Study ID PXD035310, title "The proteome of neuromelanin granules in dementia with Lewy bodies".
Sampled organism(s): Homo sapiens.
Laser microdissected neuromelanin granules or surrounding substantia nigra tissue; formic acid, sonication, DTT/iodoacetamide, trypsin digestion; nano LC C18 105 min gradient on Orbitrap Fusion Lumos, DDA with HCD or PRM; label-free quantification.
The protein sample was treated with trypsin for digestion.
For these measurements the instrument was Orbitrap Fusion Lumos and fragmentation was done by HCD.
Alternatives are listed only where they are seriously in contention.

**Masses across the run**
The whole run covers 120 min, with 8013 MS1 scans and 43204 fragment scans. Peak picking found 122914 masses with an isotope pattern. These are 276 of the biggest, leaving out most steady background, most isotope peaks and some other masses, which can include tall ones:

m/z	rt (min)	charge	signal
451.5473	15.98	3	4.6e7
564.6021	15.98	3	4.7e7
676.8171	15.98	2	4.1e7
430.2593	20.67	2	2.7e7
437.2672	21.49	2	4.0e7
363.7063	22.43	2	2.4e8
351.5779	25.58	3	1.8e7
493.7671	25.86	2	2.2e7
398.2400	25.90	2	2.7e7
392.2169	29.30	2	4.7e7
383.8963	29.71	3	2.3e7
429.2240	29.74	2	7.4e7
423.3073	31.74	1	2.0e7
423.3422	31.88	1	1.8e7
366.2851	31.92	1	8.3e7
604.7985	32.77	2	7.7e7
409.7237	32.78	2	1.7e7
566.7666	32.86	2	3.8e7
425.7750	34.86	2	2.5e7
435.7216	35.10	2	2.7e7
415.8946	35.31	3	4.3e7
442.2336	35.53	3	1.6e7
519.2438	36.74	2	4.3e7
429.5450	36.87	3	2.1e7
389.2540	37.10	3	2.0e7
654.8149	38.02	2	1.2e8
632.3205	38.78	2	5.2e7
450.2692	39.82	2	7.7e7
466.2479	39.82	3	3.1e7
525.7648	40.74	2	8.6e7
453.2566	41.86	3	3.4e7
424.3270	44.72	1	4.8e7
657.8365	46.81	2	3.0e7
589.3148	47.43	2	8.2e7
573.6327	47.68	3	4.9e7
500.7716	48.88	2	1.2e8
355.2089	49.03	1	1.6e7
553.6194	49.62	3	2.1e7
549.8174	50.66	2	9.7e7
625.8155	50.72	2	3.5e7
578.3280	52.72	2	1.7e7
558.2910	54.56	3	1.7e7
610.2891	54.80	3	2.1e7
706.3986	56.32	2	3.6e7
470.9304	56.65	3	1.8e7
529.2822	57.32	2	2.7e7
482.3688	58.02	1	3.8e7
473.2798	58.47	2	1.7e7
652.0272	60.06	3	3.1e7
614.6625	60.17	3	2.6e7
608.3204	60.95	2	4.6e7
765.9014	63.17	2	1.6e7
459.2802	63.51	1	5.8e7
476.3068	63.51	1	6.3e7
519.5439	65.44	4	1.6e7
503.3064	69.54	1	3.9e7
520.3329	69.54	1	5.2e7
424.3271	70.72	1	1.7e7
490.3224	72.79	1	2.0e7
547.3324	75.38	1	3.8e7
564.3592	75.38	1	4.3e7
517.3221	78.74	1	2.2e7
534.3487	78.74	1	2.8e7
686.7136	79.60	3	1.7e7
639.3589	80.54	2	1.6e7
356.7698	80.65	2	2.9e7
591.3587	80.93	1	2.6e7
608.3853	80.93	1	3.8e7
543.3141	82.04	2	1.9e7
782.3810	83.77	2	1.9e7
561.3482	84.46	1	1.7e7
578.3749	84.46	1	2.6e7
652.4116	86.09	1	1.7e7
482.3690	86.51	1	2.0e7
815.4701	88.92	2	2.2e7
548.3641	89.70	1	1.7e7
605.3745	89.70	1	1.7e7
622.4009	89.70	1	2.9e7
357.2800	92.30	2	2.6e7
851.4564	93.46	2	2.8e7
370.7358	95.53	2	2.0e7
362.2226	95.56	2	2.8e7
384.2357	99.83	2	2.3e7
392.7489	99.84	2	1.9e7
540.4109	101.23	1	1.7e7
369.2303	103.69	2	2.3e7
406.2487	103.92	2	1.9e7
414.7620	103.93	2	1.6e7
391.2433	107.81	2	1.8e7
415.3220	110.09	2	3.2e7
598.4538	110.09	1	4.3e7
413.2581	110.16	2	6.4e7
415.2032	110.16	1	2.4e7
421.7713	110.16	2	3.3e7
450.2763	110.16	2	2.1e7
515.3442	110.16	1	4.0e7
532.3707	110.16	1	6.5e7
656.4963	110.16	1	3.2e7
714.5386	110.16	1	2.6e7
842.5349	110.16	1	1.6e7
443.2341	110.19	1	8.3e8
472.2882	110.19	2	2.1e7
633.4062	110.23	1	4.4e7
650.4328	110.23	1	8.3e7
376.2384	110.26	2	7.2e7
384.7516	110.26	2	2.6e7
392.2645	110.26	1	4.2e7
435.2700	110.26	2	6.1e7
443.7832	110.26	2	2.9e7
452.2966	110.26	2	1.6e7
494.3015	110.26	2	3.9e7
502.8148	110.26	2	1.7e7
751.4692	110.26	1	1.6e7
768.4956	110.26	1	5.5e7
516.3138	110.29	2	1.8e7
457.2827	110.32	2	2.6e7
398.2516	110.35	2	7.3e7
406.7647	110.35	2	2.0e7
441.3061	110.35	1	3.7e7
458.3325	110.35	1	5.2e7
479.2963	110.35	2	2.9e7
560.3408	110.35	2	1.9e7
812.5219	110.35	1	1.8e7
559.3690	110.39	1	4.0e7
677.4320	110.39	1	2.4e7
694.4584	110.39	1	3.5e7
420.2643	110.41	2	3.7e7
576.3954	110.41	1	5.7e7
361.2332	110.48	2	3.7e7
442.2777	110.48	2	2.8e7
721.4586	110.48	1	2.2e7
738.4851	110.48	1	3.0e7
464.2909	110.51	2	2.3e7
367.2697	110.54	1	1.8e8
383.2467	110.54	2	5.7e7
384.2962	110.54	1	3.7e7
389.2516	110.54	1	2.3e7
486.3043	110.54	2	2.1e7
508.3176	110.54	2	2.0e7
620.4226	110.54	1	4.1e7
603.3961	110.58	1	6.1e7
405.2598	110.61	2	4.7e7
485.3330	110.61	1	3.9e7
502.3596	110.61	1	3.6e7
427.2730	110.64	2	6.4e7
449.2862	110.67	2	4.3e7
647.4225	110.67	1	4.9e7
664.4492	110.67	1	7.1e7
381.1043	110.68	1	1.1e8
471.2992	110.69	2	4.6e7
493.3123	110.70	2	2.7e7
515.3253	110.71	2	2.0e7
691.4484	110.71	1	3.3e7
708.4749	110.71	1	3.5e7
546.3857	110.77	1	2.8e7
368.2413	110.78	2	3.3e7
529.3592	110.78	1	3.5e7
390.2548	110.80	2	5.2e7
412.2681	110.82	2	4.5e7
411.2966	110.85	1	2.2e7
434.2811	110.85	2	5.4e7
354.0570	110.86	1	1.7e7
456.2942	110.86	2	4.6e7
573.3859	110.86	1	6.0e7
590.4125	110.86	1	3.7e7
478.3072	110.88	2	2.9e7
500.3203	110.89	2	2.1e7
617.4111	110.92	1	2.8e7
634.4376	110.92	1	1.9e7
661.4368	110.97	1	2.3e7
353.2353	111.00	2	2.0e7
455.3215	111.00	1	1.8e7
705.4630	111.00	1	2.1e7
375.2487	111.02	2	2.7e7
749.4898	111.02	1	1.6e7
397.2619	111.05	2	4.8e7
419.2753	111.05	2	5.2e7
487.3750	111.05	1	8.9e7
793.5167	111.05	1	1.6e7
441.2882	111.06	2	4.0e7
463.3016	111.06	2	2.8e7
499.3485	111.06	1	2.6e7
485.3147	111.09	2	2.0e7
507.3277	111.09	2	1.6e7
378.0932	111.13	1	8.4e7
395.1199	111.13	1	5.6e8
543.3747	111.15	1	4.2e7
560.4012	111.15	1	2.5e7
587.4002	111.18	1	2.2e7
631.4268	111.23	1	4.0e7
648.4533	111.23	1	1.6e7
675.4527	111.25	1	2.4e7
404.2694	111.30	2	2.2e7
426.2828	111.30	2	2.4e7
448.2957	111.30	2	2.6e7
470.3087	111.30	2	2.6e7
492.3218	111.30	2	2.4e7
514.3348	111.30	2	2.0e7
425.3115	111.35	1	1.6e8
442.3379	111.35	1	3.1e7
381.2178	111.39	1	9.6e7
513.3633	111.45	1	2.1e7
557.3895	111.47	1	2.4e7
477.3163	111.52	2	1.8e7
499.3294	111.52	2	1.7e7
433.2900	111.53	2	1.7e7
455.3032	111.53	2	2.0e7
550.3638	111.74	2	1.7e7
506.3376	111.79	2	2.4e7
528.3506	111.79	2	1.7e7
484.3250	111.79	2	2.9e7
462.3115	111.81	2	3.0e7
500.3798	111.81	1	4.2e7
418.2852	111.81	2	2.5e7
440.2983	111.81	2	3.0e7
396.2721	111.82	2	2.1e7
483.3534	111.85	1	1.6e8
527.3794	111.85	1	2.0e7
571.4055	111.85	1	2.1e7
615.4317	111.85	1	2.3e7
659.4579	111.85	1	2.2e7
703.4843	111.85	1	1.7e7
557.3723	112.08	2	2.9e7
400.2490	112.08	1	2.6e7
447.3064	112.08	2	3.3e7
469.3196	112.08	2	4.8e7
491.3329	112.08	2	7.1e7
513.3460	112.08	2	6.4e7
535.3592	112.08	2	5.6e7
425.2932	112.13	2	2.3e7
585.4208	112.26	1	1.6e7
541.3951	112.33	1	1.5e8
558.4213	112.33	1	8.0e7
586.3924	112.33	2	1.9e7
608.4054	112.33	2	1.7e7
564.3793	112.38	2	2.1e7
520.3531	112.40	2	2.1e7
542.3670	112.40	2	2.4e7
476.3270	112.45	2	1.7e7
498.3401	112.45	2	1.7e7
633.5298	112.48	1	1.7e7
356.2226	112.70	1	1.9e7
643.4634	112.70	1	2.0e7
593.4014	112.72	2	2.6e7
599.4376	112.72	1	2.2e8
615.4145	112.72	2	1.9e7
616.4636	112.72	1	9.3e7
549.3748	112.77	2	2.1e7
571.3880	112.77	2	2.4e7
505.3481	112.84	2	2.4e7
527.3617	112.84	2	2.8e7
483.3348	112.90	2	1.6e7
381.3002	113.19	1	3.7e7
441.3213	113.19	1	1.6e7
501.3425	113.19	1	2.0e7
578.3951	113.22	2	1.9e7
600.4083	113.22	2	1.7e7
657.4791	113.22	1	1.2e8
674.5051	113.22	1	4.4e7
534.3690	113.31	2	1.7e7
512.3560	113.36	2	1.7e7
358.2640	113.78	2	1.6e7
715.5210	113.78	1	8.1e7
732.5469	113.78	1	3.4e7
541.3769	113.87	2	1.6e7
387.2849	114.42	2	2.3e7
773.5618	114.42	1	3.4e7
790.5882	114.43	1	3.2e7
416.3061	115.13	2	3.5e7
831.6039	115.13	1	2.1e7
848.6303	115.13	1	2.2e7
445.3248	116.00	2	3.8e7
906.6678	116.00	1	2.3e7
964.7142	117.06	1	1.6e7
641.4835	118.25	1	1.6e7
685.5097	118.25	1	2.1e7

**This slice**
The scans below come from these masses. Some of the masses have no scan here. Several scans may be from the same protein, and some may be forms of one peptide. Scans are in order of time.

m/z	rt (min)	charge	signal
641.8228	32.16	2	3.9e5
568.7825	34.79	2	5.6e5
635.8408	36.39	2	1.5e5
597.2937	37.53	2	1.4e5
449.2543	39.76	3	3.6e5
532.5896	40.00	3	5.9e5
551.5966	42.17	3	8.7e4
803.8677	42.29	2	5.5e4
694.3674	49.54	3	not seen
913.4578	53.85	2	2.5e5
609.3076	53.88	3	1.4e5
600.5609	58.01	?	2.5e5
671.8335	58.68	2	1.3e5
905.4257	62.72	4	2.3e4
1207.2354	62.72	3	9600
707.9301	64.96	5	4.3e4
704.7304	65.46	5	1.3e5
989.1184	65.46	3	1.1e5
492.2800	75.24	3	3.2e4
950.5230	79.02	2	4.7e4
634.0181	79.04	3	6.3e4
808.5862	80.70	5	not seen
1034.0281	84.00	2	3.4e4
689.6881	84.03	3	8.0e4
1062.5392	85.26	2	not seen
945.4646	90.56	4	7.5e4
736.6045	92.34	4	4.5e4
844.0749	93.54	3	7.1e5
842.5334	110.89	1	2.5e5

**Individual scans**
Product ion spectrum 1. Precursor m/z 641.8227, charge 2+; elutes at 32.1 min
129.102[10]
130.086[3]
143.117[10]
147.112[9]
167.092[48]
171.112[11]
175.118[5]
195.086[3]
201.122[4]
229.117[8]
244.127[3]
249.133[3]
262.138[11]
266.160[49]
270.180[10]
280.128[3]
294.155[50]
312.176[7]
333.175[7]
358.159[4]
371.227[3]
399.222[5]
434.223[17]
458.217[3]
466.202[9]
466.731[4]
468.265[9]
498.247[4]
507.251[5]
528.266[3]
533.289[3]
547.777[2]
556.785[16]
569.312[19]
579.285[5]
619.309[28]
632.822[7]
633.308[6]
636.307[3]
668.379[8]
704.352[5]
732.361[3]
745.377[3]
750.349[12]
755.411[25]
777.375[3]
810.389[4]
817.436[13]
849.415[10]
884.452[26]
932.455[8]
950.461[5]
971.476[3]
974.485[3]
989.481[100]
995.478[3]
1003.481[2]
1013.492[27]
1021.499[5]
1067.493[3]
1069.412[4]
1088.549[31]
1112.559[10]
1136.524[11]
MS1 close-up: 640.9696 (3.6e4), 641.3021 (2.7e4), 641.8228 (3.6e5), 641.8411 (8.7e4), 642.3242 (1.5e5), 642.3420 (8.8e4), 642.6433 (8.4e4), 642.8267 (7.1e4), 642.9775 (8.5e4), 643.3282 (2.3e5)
Annotation:
* 129.102 = y1-H2O+
* 130.086 = y1-NH3+
* 143.117 = internal-LG-CO
* 147.112 = y1+
* 167.092 = a1+
* 171.112 = internal-LG
* 201.122 = internal-VT
* 229.117 = internal-DL
* 244.127 = y2-H2O+
* 262.138 = y2+
* 266.160 = a2+
* 294.155 = b2+
* 333.175 = y3+
* 434.223 = y4+
* 458.217 = y9-NH3++
* 466.202 = b4+
* 466.731 = y9++
* 533.289 = y5+
* 579.285 = b5+
* 633.308 = p-NH3++
* 636.307 = b6+
* 704.352 = y7+
* 750.349 = b7+
* 817.436 = y8+
* 849.415 = b8+
* 932.455 = y9+
* 950.461 = b9+
* 971.476 = y10-H2O+
* 989.481 = y10+
* 1003.481 = b10-H2O+
* 1021.499 = b10+
* 1088.549 = y11+
* 1136.524 = b11+
ID: H[Carbamidomethyl]VGDLGNVTADK, 75% or [Carbamidomethyl]-HVGDLGNVTADK, 15%
Protein: Superoxide dismutase [Cu-Zn] (SOD1, P00441)

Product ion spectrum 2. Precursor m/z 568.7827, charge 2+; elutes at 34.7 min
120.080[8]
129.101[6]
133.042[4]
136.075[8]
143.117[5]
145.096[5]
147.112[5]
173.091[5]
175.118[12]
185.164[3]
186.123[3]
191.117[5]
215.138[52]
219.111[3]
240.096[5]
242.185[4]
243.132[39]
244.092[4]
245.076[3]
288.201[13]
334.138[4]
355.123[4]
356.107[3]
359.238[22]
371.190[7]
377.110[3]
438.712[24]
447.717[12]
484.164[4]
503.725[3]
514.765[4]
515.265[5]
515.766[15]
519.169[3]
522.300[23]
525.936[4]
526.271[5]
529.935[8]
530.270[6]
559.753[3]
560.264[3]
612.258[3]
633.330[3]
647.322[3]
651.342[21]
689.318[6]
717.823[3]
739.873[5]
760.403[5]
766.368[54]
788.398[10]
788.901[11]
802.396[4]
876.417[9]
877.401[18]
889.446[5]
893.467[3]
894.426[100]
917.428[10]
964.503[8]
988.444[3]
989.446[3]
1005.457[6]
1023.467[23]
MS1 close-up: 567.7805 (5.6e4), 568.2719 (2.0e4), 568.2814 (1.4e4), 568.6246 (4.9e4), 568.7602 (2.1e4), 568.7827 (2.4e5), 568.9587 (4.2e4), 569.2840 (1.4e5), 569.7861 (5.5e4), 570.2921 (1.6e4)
Annotation:
* 136.075 = immonium Y
* 175.118 = y1+
* 215.138 = a2+
* 243.132 = b2+
* 244.092 = internal-QD
* 245.076 = internal-DE
* 288.201 = y2+
* 359.238 = y3+
* 371.190 = b3+
* 438.712 = y7-H2O++
* 447.717 = y7++
* 503.725 = y8-NH3++
* 522.300 = y4+
* 560.264 = p-NH3++
* 633.330 = y5-H2O+
* 651.342 = y5+
* 766.368 = y6+
* 876.417 = y7-H2O+
* 877.401 = y7-NH3+
* 894.426 = y7+
* 1005.457 = y8-H2O+
* 1023.467 = y8+
ID: LEQDEYALR, 99%
Protein: Trifunctional enzyme subunit beta, mitochondrial (HADHB, P55084)

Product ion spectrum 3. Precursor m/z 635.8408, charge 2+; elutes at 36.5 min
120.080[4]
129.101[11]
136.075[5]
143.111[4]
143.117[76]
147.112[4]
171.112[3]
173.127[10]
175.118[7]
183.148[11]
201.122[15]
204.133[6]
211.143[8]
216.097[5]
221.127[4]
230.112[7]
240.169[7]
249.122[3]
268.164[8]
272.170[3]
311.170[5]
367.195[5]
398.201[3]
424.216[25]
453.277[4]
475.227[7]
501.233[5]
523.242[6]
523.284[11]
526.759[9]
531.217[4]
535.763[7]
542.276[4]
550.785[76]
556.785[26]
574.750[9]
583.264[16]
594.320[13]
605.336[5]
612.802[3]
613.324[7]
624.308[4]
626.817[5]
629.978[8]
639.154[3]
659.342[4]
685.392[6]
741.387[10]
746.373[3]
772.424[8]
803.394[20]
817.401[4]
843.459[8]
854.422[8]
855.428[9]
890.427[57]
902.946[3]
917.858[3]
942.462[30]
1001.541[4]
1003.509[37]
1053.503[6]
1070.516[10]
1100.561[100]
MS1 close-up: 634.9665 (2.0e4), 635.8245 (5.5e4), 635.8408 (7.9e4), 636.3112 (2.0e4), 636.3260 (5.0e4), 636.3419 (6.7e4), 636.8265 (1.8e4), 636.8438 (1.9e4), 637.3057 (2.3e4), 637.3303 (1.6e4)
Annotation:
* 143.117 = a1+
* 171.112 = b1+
* 173.127 = internal-LS-CO
* 175.118 = y1+
* 183.148 = internal-PL-CO
* 201.122 = internal-LS
* 211.143 = internal-PL
* 240.169 = a2+
* 268.164 = b2+
* 542.276 = y10-NH3++
* 550.785 = y10++
* 594.320 = b6-H2O+
* 659.342 = y5+
* 746.373 = y6+
* 803.394 = y7+
* 890.427 = y8+
* 1003.509 = y9+
* 1100.561 = y10+
ID: [Carbamidomethyl]-IPLSGSNQEIR, 85%
Protein: Ermin (ERMN, Q8TAM6)

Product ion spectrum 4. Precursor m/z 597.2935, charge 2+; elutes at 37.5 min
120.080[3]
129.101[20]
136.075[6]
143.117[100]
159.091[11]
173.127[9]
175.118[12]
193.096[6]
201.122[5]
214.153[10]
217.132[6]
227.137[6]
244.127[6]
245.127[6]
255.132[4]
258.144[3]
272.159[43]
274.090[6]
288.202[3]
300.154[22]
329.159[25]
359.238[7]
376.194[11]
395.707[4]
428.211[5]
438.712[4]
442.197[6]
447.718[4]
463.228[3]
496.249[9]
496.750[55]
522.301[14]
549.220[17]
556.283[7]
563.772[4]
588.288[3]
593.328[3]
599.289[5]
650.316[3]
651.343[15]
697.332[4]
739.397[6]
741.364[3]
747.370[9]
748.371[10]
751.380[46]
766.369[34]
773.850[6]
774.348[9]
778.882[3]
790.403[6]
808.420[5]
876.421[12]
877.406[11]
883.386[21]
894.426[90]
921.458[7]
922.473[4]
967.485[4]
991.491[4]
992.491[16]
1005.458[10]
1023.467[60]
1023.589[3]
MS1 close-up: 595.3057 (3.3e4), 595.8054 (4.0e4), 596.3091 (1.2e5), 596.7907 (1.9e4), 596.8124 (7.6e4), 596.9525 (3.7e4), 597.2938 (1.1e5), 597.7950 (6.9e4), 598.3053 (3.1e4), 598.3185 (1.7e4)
Compared with scan 2, this peptide measures about 57.02 Da heavier. Recurring here: scan 2's y2+, y3+, y4+, y5+, y6+, y7+, y7++ and y8+. Moved by the same mass: scan 2's b2+ to 300.154, b3+ to 428.211.
Annotation:
* 136.075 = immonium Y
* 143.117 = a1+
* 175.118 = y1+
* 272.159 = a2+
* 288.202 = y2+
* 300.154 = b2+
* 359.238 = y3+
* 428.211 = b3+
* 438.712 = y7-H2O++
* 447.718 = y7++
* 522.301 = y4+
* 588.288 = p-H2O++
* 651.343 = y5+
* 766.369 = y6+
* 876.421 = y7-H2O+
* 877.406 = y7-NH3+
* 894.426 = y7+
* 1005.458 = y8-H2O+
* 1023.467 = y8+
ID: [Carbamidomethyl]-LEQDEYALR, 70%
Protein: Trifunctional enzyme subunit beta, mitochondrial (HADHB, P55084), if the peptide is right

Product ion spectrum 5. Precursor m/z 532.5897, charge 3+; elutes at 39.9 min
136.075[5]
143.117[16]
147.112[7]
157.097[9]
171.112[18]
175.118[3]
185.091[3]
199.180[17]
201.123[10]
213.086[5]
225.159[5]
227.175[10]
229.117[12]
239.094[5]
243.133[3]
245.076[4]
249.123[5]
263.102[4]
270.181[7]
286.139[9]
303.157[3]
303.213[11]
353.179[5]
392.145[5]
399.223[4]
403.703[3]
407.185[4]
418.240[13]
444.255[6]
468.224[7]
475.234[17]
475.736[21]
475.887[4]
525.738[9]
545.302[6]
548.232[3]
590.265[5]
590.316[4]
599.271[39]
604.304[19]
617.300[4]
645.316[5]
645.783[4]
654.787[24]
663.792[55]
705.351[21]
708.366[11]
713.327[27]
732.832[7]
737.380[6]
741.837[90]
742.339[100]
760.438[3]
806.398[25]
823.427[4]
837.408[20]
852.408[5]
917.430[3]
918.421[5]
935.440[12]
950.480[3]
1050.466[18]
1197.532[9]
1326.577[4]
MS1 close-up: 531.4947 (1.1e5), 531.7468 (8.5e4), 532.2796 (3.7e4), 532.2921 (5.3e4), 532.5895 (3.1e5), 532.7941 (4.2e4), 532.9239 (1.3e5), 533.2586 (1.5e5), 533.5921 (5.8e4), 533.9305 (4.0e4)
Annotation:
* 143.117 = a2+
* 147.112 = y1+
* 157.097 = internal-GV
* 171.112 = b2+
* 201.123 = internal-VE-CO
* 229.117 = internal-VE
* 245.076 = internal-DE
* 263.102 = internal-FD
* 270.181 = b3+
* 286.139 = internal-GVE
* 303.213 = y2+
* 353.179 = y6++
* 392.145 = internal-EFD
* 399.223 = b4+
* 403.703 = y7++
* 418.240 = y3+
* 468.224 = y8++
* 475.887 = y12+++
* 525.738 = y9++
* 590.265 = y10-H2O++
* 599.271 = y10++
* 604.304 = y5+
* 654.787 = y11-H2O++
* 663.792 = y11++
* 705.351 = y6+
* 713.327 = y12++
* 732.832 = y13-H2O++
* 741.837 = y13++
* 742.339 = y13++ isotope
* 806.398 = y7+
* 917.430 = y8-H2O+
* 918.421 = y8-NH3+
* 935.440 = y8+
* 1050.466 = y9+
* 1197.532 = y10+
* 1326.577 = y11+
ID: LGVEFDETTADDRK, 99%
Protein: Fatty acid-binding protein, heart (FABP3, P05413)

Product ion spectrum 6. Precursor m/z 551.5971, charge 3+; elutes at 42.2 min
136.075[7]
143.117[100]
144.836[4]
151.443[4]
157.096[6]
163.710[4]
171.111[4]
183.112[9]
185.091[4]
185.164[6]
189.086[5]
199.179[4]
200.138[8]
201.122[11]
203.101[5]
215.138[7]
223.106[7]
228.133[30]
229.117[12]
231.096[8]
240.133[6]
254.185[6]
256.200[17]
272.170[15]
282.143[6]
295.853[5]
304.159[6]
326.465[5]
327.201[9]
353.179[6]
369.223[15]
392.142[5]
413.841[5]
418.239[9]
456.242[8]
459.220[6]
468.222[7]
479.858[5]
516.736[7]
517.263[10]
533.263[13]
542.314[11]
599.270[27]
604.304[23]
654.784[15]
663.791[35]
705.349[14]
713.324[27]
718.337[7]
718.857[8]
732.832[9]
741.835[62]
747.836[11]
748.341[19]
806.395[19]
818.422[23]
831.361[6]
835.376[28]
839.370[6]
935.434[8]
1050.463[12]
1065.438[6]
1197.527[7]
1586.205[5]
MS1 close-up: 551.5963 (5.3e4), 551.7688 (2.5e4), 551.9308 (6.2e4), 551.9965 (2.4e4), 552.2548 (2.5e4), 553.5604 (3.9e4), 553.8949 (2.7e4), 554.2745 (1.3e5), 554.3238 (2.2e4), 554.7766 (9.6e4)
Relative to scan 5, this peptide measures about 57.02 Da heavier. Recurring here: scan 5's y8+, y8++, y9+, y10+, y10++, y11++, y12++ and y13++. Moved by the same mass: that scan's b2+ to 228.133, b3+ to 327.201, b4+ to 456.242.
Annotation:
* 143.117 = a1+
* 157.096 = internal-GV
* 171.111 = b1+
* 185.091 = internal-TT-H2O
* 200.138 = a2+
* 201.122 = internal-VE-CO
* 203.101 = internal-TT
* 228.133 = b2+
* 229.117 = internal-VE
* 231.096 = internal-ET
* 327.201 = b3+
* 353.179 = y6++
* 392.142 = internal-EFD
* 418.239 = y3+
* 456.242 = b4+
* 459.220 = y8-H2O++
* 468.222 = y8++
* 533.263 = y4+
* 599.270 = y10++
* 604.304 = y5+
* 654.784 = y11-H2O++
* 663.791 = y11++
* 705.349 = y6+
* 713.324 = y12++
* 718.337 = b6+
* 732.832 = y13-H2O++
* 741.835 = y13++
* 806.395 = y7+
* 935.434 = y8+
* 1050.463 = y9+
* 1197.527 = y10+
ID: [Carbamidomethyl]-LGVEFDETTADDRK, 85%
Protein: Fatty acid-binding protein, heart (FABP3, P05413)

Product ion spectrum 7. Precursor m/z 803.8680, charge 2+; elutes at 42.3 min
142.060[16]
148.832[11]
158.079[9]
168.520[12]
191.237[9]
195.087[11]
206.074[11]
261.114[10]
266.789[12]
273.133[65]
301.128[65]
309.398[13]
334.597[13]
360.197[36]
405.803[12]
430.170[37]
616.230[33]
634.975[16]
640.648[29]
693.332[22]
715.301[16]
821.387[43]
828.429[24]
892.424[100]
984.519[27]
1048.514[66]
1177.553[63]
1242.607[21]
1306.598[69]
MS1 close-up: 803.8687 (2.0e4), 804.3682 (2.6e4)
Annotation:
* 273.133 = a2+
* 301.128 = b2+
* 360.197 = y3+
* 430.170 = b3+
* 616.230 = b5+
* 693.332 = y6+
* 715.301 = b6+
* 821.387 = y7+
* 828.429 = y8-CH4SO+
* 892.424 = y8+
* 984.519 = y10-CH4SO+
* 1048.514 = y10+
* 1177.553 = y11+
* 1242.607 = y12-CH4SO+
* 1306.598 = y12+
ID: [Carbamidomethyl]-GWEEGVAQM[Oxidation]SVGQR, 70%
Protein: Peptidyl-prolyl cis-trans isomerase FKBP1A (FKBP1A, P62942), if the peptide is right

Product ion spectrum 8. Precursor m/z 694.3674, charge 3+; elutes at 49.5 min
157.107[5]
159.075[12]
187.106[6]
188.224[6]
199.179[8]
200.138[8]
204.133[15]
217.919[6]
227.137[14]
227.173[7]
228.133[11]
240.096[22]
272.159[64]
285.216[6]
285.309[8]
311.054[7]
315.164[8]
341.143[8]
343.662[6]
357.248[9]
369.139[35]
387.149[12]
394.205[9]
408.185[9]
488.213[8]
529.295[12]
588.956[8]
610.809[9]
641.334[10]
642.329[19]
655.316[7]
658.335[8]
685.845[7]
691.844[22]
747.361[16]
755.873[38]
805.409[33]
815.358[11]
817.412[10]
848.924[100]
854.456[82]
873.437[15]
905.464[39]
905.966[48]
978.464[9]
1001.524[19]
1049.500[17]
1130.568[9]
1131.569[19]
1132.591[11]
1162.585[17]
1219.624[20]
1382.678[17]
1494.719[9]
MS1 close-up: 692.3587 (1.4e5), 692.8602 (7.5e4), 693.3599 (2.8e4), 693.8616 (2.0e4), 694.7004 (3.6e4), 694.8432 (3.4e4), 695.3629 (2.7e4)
Annotation:
* 159.075 = b2+
* 187.106 = y1-NH3+
* 199.179 = internal-LL-CO
* 200.138 = internal-VQ-CO
* 204.133 = y1+
* 227.173 = internal-LL
* 228.133 = internal-VQ
* 272.159 = b3+
* 315.164 = internal-SVQ
* 691.844 = y12++
* 747.361 = y13-NH3++
* 755.873 = y13++
* 805.409 = y14++
* 848.924 = y15++
* 905.464 = y16++
* 905.966 = y16++ isotope
* 1132.591 = y10+
* 1219.624 = y11+
* 1382.678 = y12+
ID: SALLSVQYSSTSSDRPVVK[Carbamidomethyl], 40%
Protein: Hepatic and glial cell adhesion molecule (HEPACAM, Q14CZ8), if the peptide is right

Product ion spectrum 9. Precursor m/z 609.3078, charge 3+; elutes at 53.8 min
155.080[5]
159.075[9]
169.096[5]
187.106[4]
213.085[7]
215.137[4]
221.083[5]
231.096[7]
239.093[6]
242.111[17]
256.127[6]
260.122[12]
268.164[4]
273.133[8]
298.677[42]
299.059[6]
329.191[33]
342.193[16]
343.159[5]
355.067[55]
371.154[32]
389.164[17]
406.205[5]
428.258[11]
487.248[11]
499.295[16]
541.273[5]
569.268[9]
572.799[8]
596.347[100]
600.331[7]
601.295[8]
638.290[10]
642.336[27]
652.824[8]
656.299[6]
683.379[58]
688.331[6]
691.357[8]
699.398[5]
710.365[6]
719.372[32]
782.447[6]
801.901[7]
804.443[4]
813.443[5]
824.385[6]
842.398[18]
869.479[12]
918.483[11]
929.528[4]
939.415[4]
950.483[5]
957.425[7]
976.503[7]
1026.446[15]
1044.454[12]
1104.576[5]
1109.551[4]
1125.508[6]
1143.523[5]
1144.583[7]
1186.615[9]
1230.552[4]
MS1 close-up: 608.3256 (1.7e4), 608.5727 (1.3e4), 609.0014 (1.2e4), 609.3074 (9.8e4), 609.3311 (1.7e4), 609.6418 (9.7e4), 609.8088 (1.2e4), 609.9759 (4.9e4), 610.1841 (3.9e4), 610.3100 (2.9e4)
Annotation:
* 155.080 = internal-PG
* 159.075 = b2+
* 169.096 = internal-PA
* 187.106 = internal-SV
* 213.085 = internal-TE-H2O
* 231.096 = internal-TE
* 242.111 = b3-H2O+
* 256.127 = internal-SPA
* 260.122 = b3+
* 268.164 = internal-PAV
* 298.677 = y6++
* 329.191 = y3+
* 342.193 = y7++
* 371.154 = b4-H2O+
* 389.164 = b4+
* 406.205 = internal-PGPPG
* 428.258 = y4+
* 499.295 = y5+
* 569.268 = internal-PGPPGY
* 596.347 = y6+
* 601.295 = internal-PPGYSV
* 642.336 = y13++
* 683.379 = y7+
* 710.365 = y15-H2O++
* 719.372 = y15++
* 782.447 = y8+
* 869.479 = y9+
* 939.415 = b10-H2O+
* 957.425 = b10+
* 1026.446 = b11-H2O+
* 1044.454 = b11+
* 1125.508 = b12-H2O+
* 1143.523 = b12+
* 1186.615 = y12+
* 1230.552 = b13+
ID: SATEPGPPGYSVSPAVPGR, 99%
Protein: Hepatic and glial cell adhesion molecule (HEPACAM, Q14CZ8)

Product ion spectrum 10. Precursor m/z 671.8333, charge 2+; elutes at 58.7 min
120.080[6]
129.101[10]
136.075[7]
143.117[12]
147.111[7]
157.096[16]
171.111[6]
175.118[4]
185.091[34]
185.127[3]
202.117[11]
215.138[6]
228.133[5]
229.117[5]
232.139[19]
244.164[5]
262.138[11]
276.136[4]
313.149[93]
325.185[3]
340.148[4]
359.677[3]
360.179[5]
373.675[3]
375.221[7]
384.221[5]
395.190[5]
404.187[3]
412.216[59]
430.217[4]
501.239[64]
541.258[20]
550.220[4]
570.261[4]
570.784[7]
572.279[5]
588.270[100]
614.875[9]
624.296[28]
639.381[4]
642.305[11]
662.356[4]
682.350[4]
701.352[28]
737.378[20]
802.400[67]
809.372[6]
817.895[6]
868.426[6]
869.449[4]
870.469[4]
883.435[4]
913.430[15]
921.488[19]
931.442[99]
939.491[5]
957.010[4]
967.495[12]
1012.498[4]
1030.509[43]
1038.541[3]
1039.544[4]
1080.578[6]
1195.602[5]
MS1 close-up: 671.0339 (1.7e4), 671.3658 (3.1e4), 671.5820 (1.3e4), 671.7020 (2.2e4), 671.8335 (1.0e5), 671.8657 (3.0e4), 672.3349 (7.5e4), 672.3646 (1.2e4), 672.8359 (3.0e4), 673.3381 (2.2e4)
Annotation:
* 157.096 = a2+
* 175.118 = y1+
* 185.091 = b2+
* 215.138 = internal-TI
* 228.133 = internal-VQ
* 229.117 = internal-VE
* 232.139 = y2+
* 313.149 = b3+
* 384.221 = a4+
* 395.190 = b4-NH3+
* 404.187 = y4+
* 412.216 = b4+
* 501.239 = y5+
* 541.258 = b5+
* 570.261 = y6-H2O+
* 570.784 = y11-H2O++
* 588.270 = y6+
* 624.296 = b6-H2O+
* 642.305 = b6+
* 701.352 = y7+
* 737.378 = b7-H2O+
* 802.400 = y8+
* 913.430 = y9-H2O+
* 931.442 = y9+
* 1012.498 = y10-H2O+
* 1030.509 = y10+
ID: [Formyl]-GVQVETISPGDGR, 90%
Protein: Peptidyl-prolyl cis-trans isomerase FKBP1A (FKBP1A, P62942)

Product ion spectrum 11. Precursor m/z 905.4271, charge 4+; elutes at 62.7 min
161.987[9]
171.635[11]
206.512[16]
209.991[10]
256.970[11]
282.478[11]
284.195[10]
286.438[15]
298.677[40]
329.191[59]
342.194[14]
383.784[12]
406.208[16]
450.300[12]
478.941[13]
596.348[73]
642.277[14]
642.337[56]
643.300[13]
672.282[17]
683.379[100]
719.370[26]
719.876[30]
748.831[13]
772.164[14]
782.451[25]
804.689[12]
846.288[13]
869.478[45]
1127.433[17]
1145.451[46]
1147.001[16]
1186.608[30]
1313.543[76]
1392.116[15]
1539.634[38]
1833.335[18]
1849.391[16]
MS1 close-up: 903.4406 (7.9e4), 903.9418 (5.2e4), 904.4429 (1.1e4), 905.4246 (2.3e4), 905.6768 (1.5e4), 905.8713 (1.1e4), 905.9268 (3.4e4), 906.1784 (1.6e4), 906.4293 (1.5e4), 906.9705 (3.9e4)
Annotation:
* 298.677 = y6++
* 329.191 = y3+
* 342.194 = y7++
* 406.208 = internal-PGPPG
* 596.348 = y6+
* 642.337 = y13++
* 672.282 = b6+
* 683.379 = y7+
* 719.370 = y15++
* 719.876 = y15++ isotope
* 782.451 = y8+
* 869.478 = y9+
* 1127.433 = b10-H2O+
* 1145.451 = b10+
* 1186.608 = y12+
* 1313.543 = b12+
* 1539.634 = b14+
ID: DKDSPETEENPAPEPRSATEPGPPGYSVSPAVPGR with an M+1 precursor, 85%
Protein: Hepatic and glial cell adhesion molecule (HEPACAM, Q14CZ8)

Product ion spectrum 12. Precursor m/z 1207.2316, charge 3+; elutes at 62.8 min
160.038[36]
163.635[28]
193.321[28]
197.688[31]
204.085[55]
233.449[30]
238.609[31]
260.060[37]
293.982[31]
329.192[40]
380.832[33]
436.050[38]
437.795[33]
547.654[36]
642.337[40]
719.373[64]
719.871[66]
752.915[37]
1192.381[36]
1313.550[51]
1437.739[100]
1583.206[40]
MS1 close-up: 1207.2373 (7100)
Annotation:
* 329.192 = y3+
* 642.337 = y13++
* 719.373 = y15++
* 719.871 = y15++ isotope
* 1437.739 = y15+
ID: DKDSPETEEN[Deamidated]PAPEPRSATEPGPPGYSVSPAVPGR with an M+1 precursor, 50% or DKDSPETEENPAPEPRSATEPGPPGYSVSPAVPGR with an M+2 precursor, 10%
Protein: Hepatic and glial cell adhesion molecule (HEPACAM, Q14CZ8), if the peptide is right

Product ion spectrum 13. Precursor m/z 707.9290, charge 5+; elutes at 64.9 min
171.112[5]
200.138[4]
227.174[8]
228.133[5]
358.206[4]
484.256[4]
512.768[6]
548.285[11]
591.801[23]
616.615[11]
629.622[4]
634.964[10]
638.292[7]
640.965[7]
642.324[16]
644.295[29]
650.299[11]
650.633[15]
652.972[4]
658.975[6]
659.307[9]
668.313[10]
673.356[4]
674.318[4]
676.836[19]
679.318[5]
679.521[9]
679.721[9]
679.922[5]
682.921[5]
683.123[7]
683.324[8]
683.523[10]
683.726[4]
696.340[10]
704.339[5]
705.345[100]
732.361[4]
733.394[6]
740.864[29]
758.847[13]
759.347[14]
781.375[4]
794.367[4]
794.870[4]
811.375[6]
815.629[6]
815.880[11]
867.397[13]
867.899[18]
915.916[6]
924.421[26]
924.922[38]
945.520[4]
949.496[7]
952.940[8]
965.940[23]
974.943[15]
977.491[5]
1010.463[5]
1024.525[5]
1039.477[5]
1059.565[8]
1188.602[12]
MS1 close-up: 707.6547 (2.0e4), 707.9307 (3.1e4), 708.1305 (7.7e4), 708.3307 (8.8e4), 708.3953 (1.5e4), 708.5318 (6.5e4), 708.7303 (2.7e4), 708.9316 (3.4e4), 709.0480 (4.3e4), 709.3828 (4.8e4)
Annotation: no ion series assigned
ID: no reliable match

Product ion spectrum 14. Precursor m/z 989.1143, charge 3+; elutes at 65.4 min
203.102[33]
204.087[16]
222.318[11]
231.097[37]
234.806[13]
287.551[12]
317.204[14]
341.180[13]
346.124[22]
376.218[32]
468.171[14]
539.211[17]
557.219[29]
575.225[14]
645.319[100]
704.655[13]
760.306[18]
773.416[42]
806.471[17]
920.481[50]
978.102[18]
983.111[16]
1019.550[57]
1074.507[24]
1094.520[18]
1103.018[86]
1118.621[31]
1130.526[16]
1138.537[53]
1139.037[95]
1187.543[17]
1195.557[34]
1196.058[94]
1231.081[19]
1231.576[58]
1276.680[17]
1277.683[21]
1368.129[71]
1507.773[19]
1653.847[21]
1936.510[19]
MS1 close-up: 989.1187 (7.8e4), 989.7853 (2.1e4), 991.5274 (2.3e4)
Annotation:
* 203.102 = a2+
* 231.097 = b2+
* 346.124 = b3+
* 376.218 = y3+
* 557.219 = b6-H2O+
* 575.225 = b6+
* 645.319 = y6+
* 760.306 = b8+
* 773.416 = y7+
* 920.481 = y8+
* 983.111 = p-NH3+++
* 1019.550 = y9+
* 1074.507 = y19++
* 1103.018 = y20++
* 1118.621 = y10+
* 1138.537 = y21++
* 1139.037 = y21++ isotope
* 1195.557 = y22++
* 1196.058 = y22++ isotope
* 1231.081 = y23++
* 1231.576 = y23++ isotope
* 1276.680 = y12+
* 1277.683 = y12+ isotope
* 1653.847 = y15+
ID: TEDGTANAGSDYEFTEGTVVFKPGDTQK with an M+1 precursor, 55% or TEDGTAN[Deamidated]AGSDYEFTEGTVVFKPGDTQK, 35%
Protein: Sodium/calcium exchanger 1 (SLC8A1, P32418)

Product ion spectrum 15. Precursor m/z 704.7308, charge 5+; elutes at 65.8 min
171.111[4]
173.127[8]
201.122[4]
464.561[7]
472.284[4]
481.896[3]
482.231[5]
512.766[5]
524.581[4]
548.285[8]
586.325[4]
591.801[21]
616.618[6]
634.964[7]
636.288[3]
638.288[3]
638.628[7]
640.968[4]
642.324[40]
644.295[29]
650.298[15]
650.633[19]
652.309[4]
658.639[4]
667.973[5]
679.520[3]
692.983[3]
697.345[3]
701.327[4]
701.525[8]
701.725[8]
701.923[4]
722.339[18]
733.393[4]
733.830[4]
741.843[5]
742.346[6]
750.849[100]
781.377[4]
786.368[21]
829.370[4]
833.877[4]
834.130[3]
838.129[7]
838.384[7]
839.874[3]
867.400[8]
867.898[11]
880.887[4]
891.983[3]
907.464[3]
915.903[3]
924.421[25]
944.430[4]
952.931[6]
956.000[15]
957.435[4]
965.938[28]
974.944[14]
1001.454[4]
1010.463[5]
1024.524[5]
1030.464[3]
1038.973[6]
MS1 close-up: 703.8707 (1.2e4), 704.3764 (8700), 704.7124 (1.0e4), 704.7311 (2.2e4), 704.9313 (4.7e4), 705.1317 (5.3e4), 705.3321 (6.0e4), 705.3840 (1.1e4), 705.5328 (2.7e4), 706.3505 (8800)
Annotation:
* 171.111 = b2+
* 173.127 = internal-LS-CO
* 201.122 = internal-LS
* 472.284 = y4+
* 481.896 = y13+++
* 482.231 = y13+++ isotope
* 512.766 = y9++
* 524.581 = y15+++
* 548.285 = y10++
* 586.325 = y5+
* 591.801 = y11++
* 616.618 = b17+++
* 642.324 = y12++
* 650.298 = b18+++
* 650.633 = b18+++ isotope
* 692.983 = b20+++
* 701.327 = p-NH3^5
* 701.525 = p-NH3^5 isotope
* 701.725 = p-NH3^5 2nd isotope
* 701.923 = p-NH3^5 3rd isotope
* 722.339 = y13++
* 733.393 = y6+
* 741.843 = y14-H2O++
* 742.346 = y14-H2O++ isotope
* 750.849 = y14++
* 781.377 = b14++
* 786.368 = y15++
* 867.400 = b16++
* 867.898 = b16++ isotope
* 915.903 = b17-NH3++
* 924.421 = b17++
* 965.938 = b18-H2O++
* 974.944 = b18++
* 1001.454 = b19-H2O++
* 1010.463 = b19++
* 1024.524 = y9+
* 1030.464 = b20-NH3++
* 1038.973 = b20++
ID: GLTEGLHGFHVHEFGDNTAGC[Carbamidomethyl]TSAGPHFNPLSR, 90%
Protein: Superoxide dismutase [Cu-Zn] (SOD1, P00441)

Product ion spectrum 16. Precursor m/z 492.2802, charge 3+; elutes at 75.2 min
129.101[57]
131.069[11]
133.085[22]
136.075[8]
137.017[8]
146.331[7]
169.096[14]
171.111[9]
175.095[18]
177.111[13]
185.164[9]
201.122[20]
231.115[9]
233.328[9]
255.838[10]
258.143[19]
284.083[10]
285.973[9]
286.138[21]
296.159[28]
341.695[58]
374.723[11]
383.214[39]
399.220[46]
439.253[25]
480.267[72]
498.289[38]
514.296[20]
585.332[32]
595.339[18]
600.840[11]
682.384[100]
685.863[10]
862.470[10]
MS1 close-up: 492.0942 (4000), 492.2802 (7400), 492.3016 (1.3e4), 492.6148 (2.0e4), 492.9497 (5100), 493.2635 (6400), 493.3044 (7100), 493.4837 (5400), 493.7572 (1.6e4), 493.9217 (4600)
Annotation:
* 129.101 = a1+
* 169.096 = internal-PA
* 258.143 = a2+
* 286.138 = b2+
* 296.159 = internal-PPT
* 341.695 = y6++
* 383.214 = y7-H2O++
* 399.220 = b3+
* 439.253 = internal-ELVP
* 480.267 = y9-H2O++
* 498.289 = b4+
* 514.296 = y4+
* 585.332 = y5+
* 595.339 = b5+
* 682.384 = y6+
* 862.470 = y8-H2O+
ID: [Carbamidomethyl]-VELVPPTPAEIPR, 70%
Protein: ATP synthase F(0) complex subunit g, mitochondrial (ATP5MG, O75964) (or a close relative), if the peptide is right

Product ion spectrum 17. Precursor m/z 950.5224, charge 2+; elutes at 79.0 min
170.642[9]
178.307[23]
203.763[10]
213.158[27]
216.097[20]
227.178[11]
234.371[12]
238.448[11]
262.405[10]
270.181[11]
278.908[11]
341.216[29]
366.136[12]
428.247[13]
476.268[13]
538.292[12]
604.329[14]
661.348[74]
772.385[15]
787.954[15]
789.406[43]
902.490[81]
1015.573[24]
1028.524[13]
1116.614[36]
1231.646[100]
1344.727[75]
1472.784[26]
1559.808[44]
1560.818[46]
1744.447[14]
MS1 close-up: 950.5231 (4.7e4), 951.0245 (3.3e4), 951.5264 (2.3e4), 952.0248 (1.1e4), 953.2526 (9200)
Annotation:
* 213.158 = b2+
* 216.097 = internal-QS
* 341.216 = b3+
* 428.247 = b4+
* 476.268 = y4+
* 538.292 = b5-H2O+
* 604.329 = y5+
* 661.348 = y6+
* 772.385 = y7-NH3+
* 789.406 = y7+
* 902.490 = y8+
* 1015.573 = y9+
* 1116.614 = y10+
* 1231.646 = y11+
* 1344.727 = y12+
* 1472.784 = y13+
* 1559.808 = y14+
* 1560.818 = y14+ isotope
ID: VLQSQLDTLLQGQESIK, 99%
Protein: Tripartite motif-containing protein 2 (TRIM2, Q9C040)

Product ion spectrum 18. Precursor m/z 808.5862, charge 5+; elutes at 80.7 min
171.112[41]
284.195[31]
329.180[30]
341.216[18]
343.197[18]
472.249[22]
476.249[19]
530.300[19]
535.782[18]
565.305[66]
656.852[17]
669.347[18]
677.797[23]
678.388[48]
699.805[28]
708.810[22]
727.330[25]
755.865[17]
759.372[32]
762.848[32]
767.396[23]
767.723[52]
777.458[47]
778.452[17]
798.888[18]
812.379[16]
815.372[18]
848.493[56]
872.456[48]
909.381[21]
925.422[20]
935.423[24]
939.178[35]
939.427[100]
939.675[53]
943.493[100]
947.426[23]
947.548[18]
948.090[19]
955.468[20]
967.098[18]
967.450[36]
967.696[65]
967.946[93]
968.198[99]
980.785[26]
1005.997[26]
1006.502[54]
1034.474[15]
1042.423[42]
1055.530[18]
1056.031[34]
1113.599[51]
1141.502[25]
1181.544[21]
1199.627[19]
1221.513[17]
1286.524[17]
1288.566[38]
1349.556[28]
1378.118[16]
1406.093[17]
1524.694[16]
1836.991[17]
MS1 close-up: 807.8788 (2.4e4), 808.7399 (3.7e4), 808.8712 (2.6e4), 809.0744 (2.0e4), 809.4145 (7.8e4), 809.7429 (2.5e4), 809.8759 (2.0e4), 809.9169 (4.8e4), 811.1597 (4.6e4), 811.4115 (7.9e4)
Annotation: no ion series assigned
ID: no confident match

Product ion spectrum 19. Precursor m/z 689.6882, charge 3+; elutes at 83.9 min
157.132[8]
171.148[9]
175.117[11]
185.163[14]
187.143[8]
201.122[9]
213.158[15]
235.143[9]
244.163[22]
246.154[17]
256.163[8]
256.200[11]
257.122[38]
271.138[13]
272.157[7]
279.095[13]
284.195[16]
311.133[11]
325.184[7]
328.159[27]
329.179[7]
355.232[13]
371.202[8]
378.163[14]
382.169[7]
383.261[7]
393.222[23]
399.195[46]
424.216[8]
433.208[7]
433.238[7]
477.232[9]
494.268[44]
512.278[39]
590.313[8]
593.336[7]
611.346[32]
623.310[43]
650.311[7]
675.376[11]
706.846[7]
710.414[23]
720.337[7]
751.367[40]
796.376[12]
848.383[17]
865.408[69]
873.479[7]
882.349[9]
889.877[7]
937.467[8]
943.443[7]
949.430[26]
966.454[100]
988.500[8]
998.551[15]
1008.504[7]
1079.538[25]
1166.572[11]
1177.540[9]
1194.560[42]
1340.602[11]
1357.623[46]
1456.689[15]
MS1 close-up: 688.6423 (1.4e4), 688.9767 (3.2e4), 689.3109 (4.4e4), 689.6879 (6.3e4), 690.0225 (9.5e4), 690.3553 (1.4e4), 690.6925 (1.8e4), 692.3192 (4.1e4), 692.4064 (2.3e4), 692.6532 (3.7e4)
Annotation:
* 175.117 = y1+
* 185.163 = internal-IV-CO
* 213.158 = internal-IV
* 246.154 = y2+
* 256.163 = internal-AAI
* 257.122 = b3+
* 271.138 = internal-AQA
* 279.095 = internal-YD
* 284.195 = internal-AIV
* 311.133 = b4-NH3+
* 328.159 = b4+
* 329.179 = internal-ITN
* 355.232 = internal-AAIV
* 371.202 = a5+
* 378.163 = internal-VYD
* 382.169 = b5-NH3+
* 383.261 = internal-AIVV
* 393.222 = y3+
* 399.195 = b5+
* 433.208 = y7++
* 477.232 = internal-VVYD
* 494.268 = y4+
* 512.278 = b6+
* 593.336 = b7-H2O+
* 611.346 = b7+
* 623.310 = y5+
* 710.414 = b8+
* 720.337 = y12-NH3++
* 751.367 = y6+
* 848.383 = y7-NH3+
* 865.408 = y7+
* 873.479 = b9+
* 949.430 = y8-NH3+
* 966.454 = y8+
* 988.500 = b10+
* 1079.538 = y9+
* 1177.540 = y10-NH3+
* 1194.560 = y10+
* 1340.602 = y11-NH3+
* 1357.623 = y11+
* 1456.689 = y12+
ID: GAQAAIVVYDITNQETFAR, 99%
Protein: Ras-related protein Rab-5B (RAB5B, P61020)

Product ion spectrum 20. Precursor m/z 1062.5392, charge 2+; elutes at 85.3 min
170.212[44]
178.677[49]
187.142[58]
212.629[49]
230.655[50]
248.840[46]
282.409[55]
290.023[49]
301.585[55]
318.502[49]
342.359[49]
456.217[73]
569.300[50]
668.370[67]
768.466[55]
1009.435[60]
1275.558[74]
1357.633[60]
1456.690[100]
Annotation:
* 456.217 = b5+
* 569.300 = b6+
* 668.370 = b7+
* 1357.633 = y11+
* 1456.690 = y12+
ID: [Carbamidomethyl]-GAQAAIVVYDITNQETFAR, 30%
Protein: Ras-related protein Rab-5B (RAB5B, P61020), if the peptide is right

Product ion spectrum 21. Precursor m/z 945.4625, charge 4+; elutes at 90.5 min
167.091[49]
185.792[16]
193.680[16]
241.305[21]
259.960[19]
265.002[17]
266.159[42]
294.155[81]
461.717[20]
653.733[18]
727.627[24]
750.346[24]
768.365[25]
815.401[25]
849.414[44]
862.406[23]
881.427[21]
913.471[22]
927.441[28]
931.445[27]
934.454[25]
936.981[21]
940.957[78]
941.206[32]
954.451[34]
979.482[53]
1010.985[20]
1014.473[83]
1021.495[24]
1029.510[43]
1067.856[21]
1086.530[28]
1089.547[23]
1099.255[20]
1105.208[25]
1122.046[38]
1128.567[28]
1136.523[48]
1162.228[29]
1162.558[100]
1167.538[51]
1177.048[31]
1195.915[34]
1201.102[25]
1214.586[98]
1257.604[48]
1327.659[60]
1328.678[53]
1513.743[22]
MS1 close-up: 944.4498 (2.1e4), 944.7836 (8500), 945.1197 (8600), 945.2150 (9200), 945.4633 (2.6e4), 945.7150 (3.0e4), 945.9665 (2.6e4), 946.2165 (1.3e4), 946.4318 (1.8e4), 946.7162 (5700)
Annotation:
* 266.159 = a3+
* 294.155 = b3+
* 927.441 = y8+
* 940.957 = p-H2O++++
* 941.206 = p-NH3++++
* 979.482 = y18++
* 1014.473 = y9+
* 1086.530 = y20++
* 1122.046 = y21++
* 1162.558 = y33+++
* 1214.586 = y11+
* 1257.604 = y24++
ID: HVGDLGNVTADK[Carboxymethyl]DGVADVSIEDSVISLSGDHC[Carbamidomethyl]IIGR, 35%
Protein: Superoxide dismutase [Cu-Zn] (SOD1, P00441), if the peptide is right

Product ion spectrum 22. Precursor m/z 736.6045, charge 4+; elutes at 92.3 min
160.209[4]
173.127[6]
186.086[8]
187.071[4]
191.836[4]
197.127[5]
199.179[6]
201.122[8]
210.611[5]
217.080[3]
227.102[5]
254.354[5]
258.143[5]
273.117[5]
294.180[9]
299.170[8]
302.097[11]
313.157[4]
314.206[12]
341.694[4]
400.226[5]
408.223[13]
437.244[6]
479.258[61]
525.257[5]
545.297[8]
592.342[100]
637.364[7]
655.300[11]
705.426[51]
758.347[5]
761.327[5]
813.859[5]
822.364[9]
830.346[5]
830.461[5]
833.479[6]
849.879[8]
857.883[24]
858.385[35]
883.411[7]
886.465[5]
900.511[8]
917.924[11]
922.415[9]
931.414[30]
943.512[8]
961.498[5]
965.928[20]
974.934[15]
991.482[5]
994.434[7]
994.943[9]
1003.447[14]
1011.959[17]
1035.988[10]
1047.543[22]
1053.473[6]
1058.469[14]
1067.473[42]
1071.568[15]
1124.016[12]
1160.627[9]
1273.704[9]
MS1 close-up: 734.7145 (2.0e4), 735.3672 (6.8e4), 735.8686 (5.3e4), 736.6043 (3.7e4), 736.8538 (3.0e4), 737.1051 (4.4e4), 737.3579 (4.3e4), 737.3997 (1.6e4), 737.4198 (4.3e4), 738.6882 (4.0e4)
Annotation:
* 186.086 = b2+
* 273.117 = internal-SGQ
* 294.180 = y2+
* 299.170 = b3+
* 408.223 = y3+
* 437.244 = y8-NH3++
* 479.258 = y4+
* 592.342 = y5+
* 705.426 = y6+
* 833.479 = y7+
* 974.934 = b17-H2O++
* 1035.988 = y18++
ID: [Carbamidomethyl]-AGLTMNDIDAFEFHEAFSGQILANFK, 35%
Protein: Trifunctional enzyme subunit beta, mitochondrial (HADHB, P55084), if the peptide is right

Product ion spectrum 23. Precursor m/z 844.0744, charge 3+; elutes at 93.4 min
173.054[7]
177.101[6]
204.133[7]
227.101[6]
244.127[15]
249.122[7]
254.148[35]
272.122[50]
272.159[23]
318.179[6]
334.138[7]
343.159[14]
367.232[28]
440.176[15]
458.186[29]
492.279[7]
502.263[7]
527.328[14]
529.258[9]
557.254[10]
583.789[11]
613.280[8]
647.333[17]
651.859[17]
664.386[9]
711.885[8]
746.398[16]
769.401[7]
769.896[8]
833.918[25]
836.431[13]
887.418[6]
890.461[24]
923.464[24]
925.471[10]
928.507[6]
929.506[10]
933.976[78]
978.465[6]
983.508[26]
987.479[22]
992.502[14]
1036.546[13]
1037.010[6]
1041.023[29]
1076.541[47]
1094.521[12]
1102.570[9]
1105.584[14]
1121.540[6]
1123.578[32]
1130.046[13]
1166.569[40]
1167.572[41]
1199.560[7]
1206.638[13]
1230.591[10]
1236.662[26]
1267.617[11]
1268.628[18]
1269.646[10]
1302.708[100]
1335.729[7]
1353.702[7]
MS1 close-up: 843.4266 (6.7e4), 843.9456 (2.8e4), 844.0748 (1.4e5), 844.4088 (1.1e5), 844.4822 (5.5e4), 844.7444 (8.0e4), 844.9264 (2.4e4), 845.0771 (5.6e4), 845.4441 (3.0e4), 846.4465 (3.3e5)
Annotation:
* 173.054 = b2+
* 244.127 = a3+
* 272.122 = b3+
* 343.159 = b4+
* 440.176 = b5-H2O+
* 458.186 = b5+
* 529.258 = a6+
* 557.254 = b6+
* 887.418 = y16++
* 978.465 = y18-H2O++
* 987.479 = y18++
* 1037.010 = y19++
* 1094.521 = y20++
* 1121.540 = y21-NH3++
* 1130.046 = y21++
* 1230.591 = y11+
ID: DGVADVSIEDSVISLSGDH[Oxidation]C[Carbamidomethyl]IIGR, 35%
Protein: Superoxide dismutase [Cu-Zn] (SOD1, P00441), if the peptide is right

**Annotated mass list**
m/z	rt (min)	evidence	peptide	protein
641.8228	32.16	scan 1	H[Carbamidomethyl]VGDLGNVTADK (site uncertain)	SOD1
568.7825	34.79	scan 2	LEQDEYALR	HADHB
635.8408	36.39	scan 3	[Carbamidomethyl]-IPLSGSNQEIR	ERMN
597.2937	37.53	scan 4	[Carbamidomethyl]-LEQDEYALR (uncertain)	HADHB, if the peptide is right
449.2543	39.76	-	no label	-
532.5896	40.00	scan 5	LGVEFDETTADDRK	FABP3
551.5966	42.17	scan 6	[Carbamidomethyl]-LGVEFDETTADDRK	FABP3
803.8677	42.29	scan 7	[Carbamidomethyl]-GWEEGVAQM[Oxidation]SVGQR (uncertain)	FKBP1A, if the peptide is right
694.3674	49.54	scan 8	SALLSVQYSSTSSDRPVVK[Carbamidomethyl] (only a guess)	HEPACAM, if the peptide is right
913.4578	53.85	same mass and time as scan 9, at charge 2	SATEPGPPGYSVSPAVPGR	HEPACAM
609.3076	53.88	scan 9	SATEPGPPGYSVSPAVPGR	HEPACAM
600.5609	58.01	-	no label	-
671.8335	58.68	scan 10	[Formyl]-GVQVETISPGDGR	FKBP1A
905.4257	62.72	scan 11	DKDSPETEENPAPEPRSATEPGPPGYSVSPAVPGR with an M+1 precursor	HEPACAM
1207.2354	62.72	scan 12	DKDSPETEEN[Deamidated]PAPEPRSATEPGPPGYSVSPAVPGR with an M+1 precursor (only a guess)	HEPACAM, if the peptide is right
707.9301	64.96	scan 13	no label	-
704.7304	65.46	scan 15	GLTEGLHGFHVHEFGDNTAGC[Carbamidomethyl]TSAGPHFNPLSR	SOD1
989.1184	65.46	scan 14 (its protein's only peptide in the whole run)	TEDGTANAGSDYEFTEGTVVFKPGDTQK with an M+1 precursor (uncertain)	SLC8A1 (rests on one peptide)
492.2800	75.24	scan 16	[Carbamidomethyl]-VELVPPTPAEIPR (uncertain)	ATP5MG (or a close relative), if the peptide is right
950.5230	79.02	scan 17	VLQSQLDTLLQGQESIK	TRIM2
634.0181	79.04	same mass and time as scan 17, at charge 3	VLQSQLDTLLQGQESIK	TRIM2
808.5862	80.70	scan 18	no label	-
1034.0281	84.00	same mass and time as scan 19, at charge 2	GAQAAIVVYDITNQETFAR	RAB5B
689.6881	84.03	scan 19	GAQAAIVVYDITNQETFAR	RAB5B
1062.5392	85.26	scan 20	[Carbamidomethyl]-GAQAAIVVYDITNQETFAR (only a guess)	RAB5B, if the peptide is right
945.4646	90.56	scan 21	HVGDLGNVTADK[Carboxymethyl]DGVADVSIEDSVISLSGDHC[Carbamidomethyl]IIGR (only a guess)	SOD1, if the peptide is right
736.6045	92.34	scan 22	[Carbamidomethyl]-AGLTMNDIDAFEFHEAFSGQILANFK (only a guess)	HADHB, if the peptide is right
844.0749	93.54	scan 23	DGVADVSIEDSVISLSGDH[Oxidation]C[Carbamidomethyl]IIGR (only a guess)	SOD1, if the peptide is right
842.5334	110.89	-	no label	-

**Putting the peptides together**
- Scans 1 and 15: 2 peptides of Superoxide dismutase [Cu-Zn] (SOD1, P00441). These scans cover residues 38-70 and 81-92 of its 154 residues. Scans 21 and 23 may belong here too.
- Scans 9 and 11: 2 peptides of Hepatic and glial cell adhesion molecule (HEPACAM, Q14CZ8). These scans cover residues 315-349 of its 416 residues. Scans 8 and 12 may belong here too.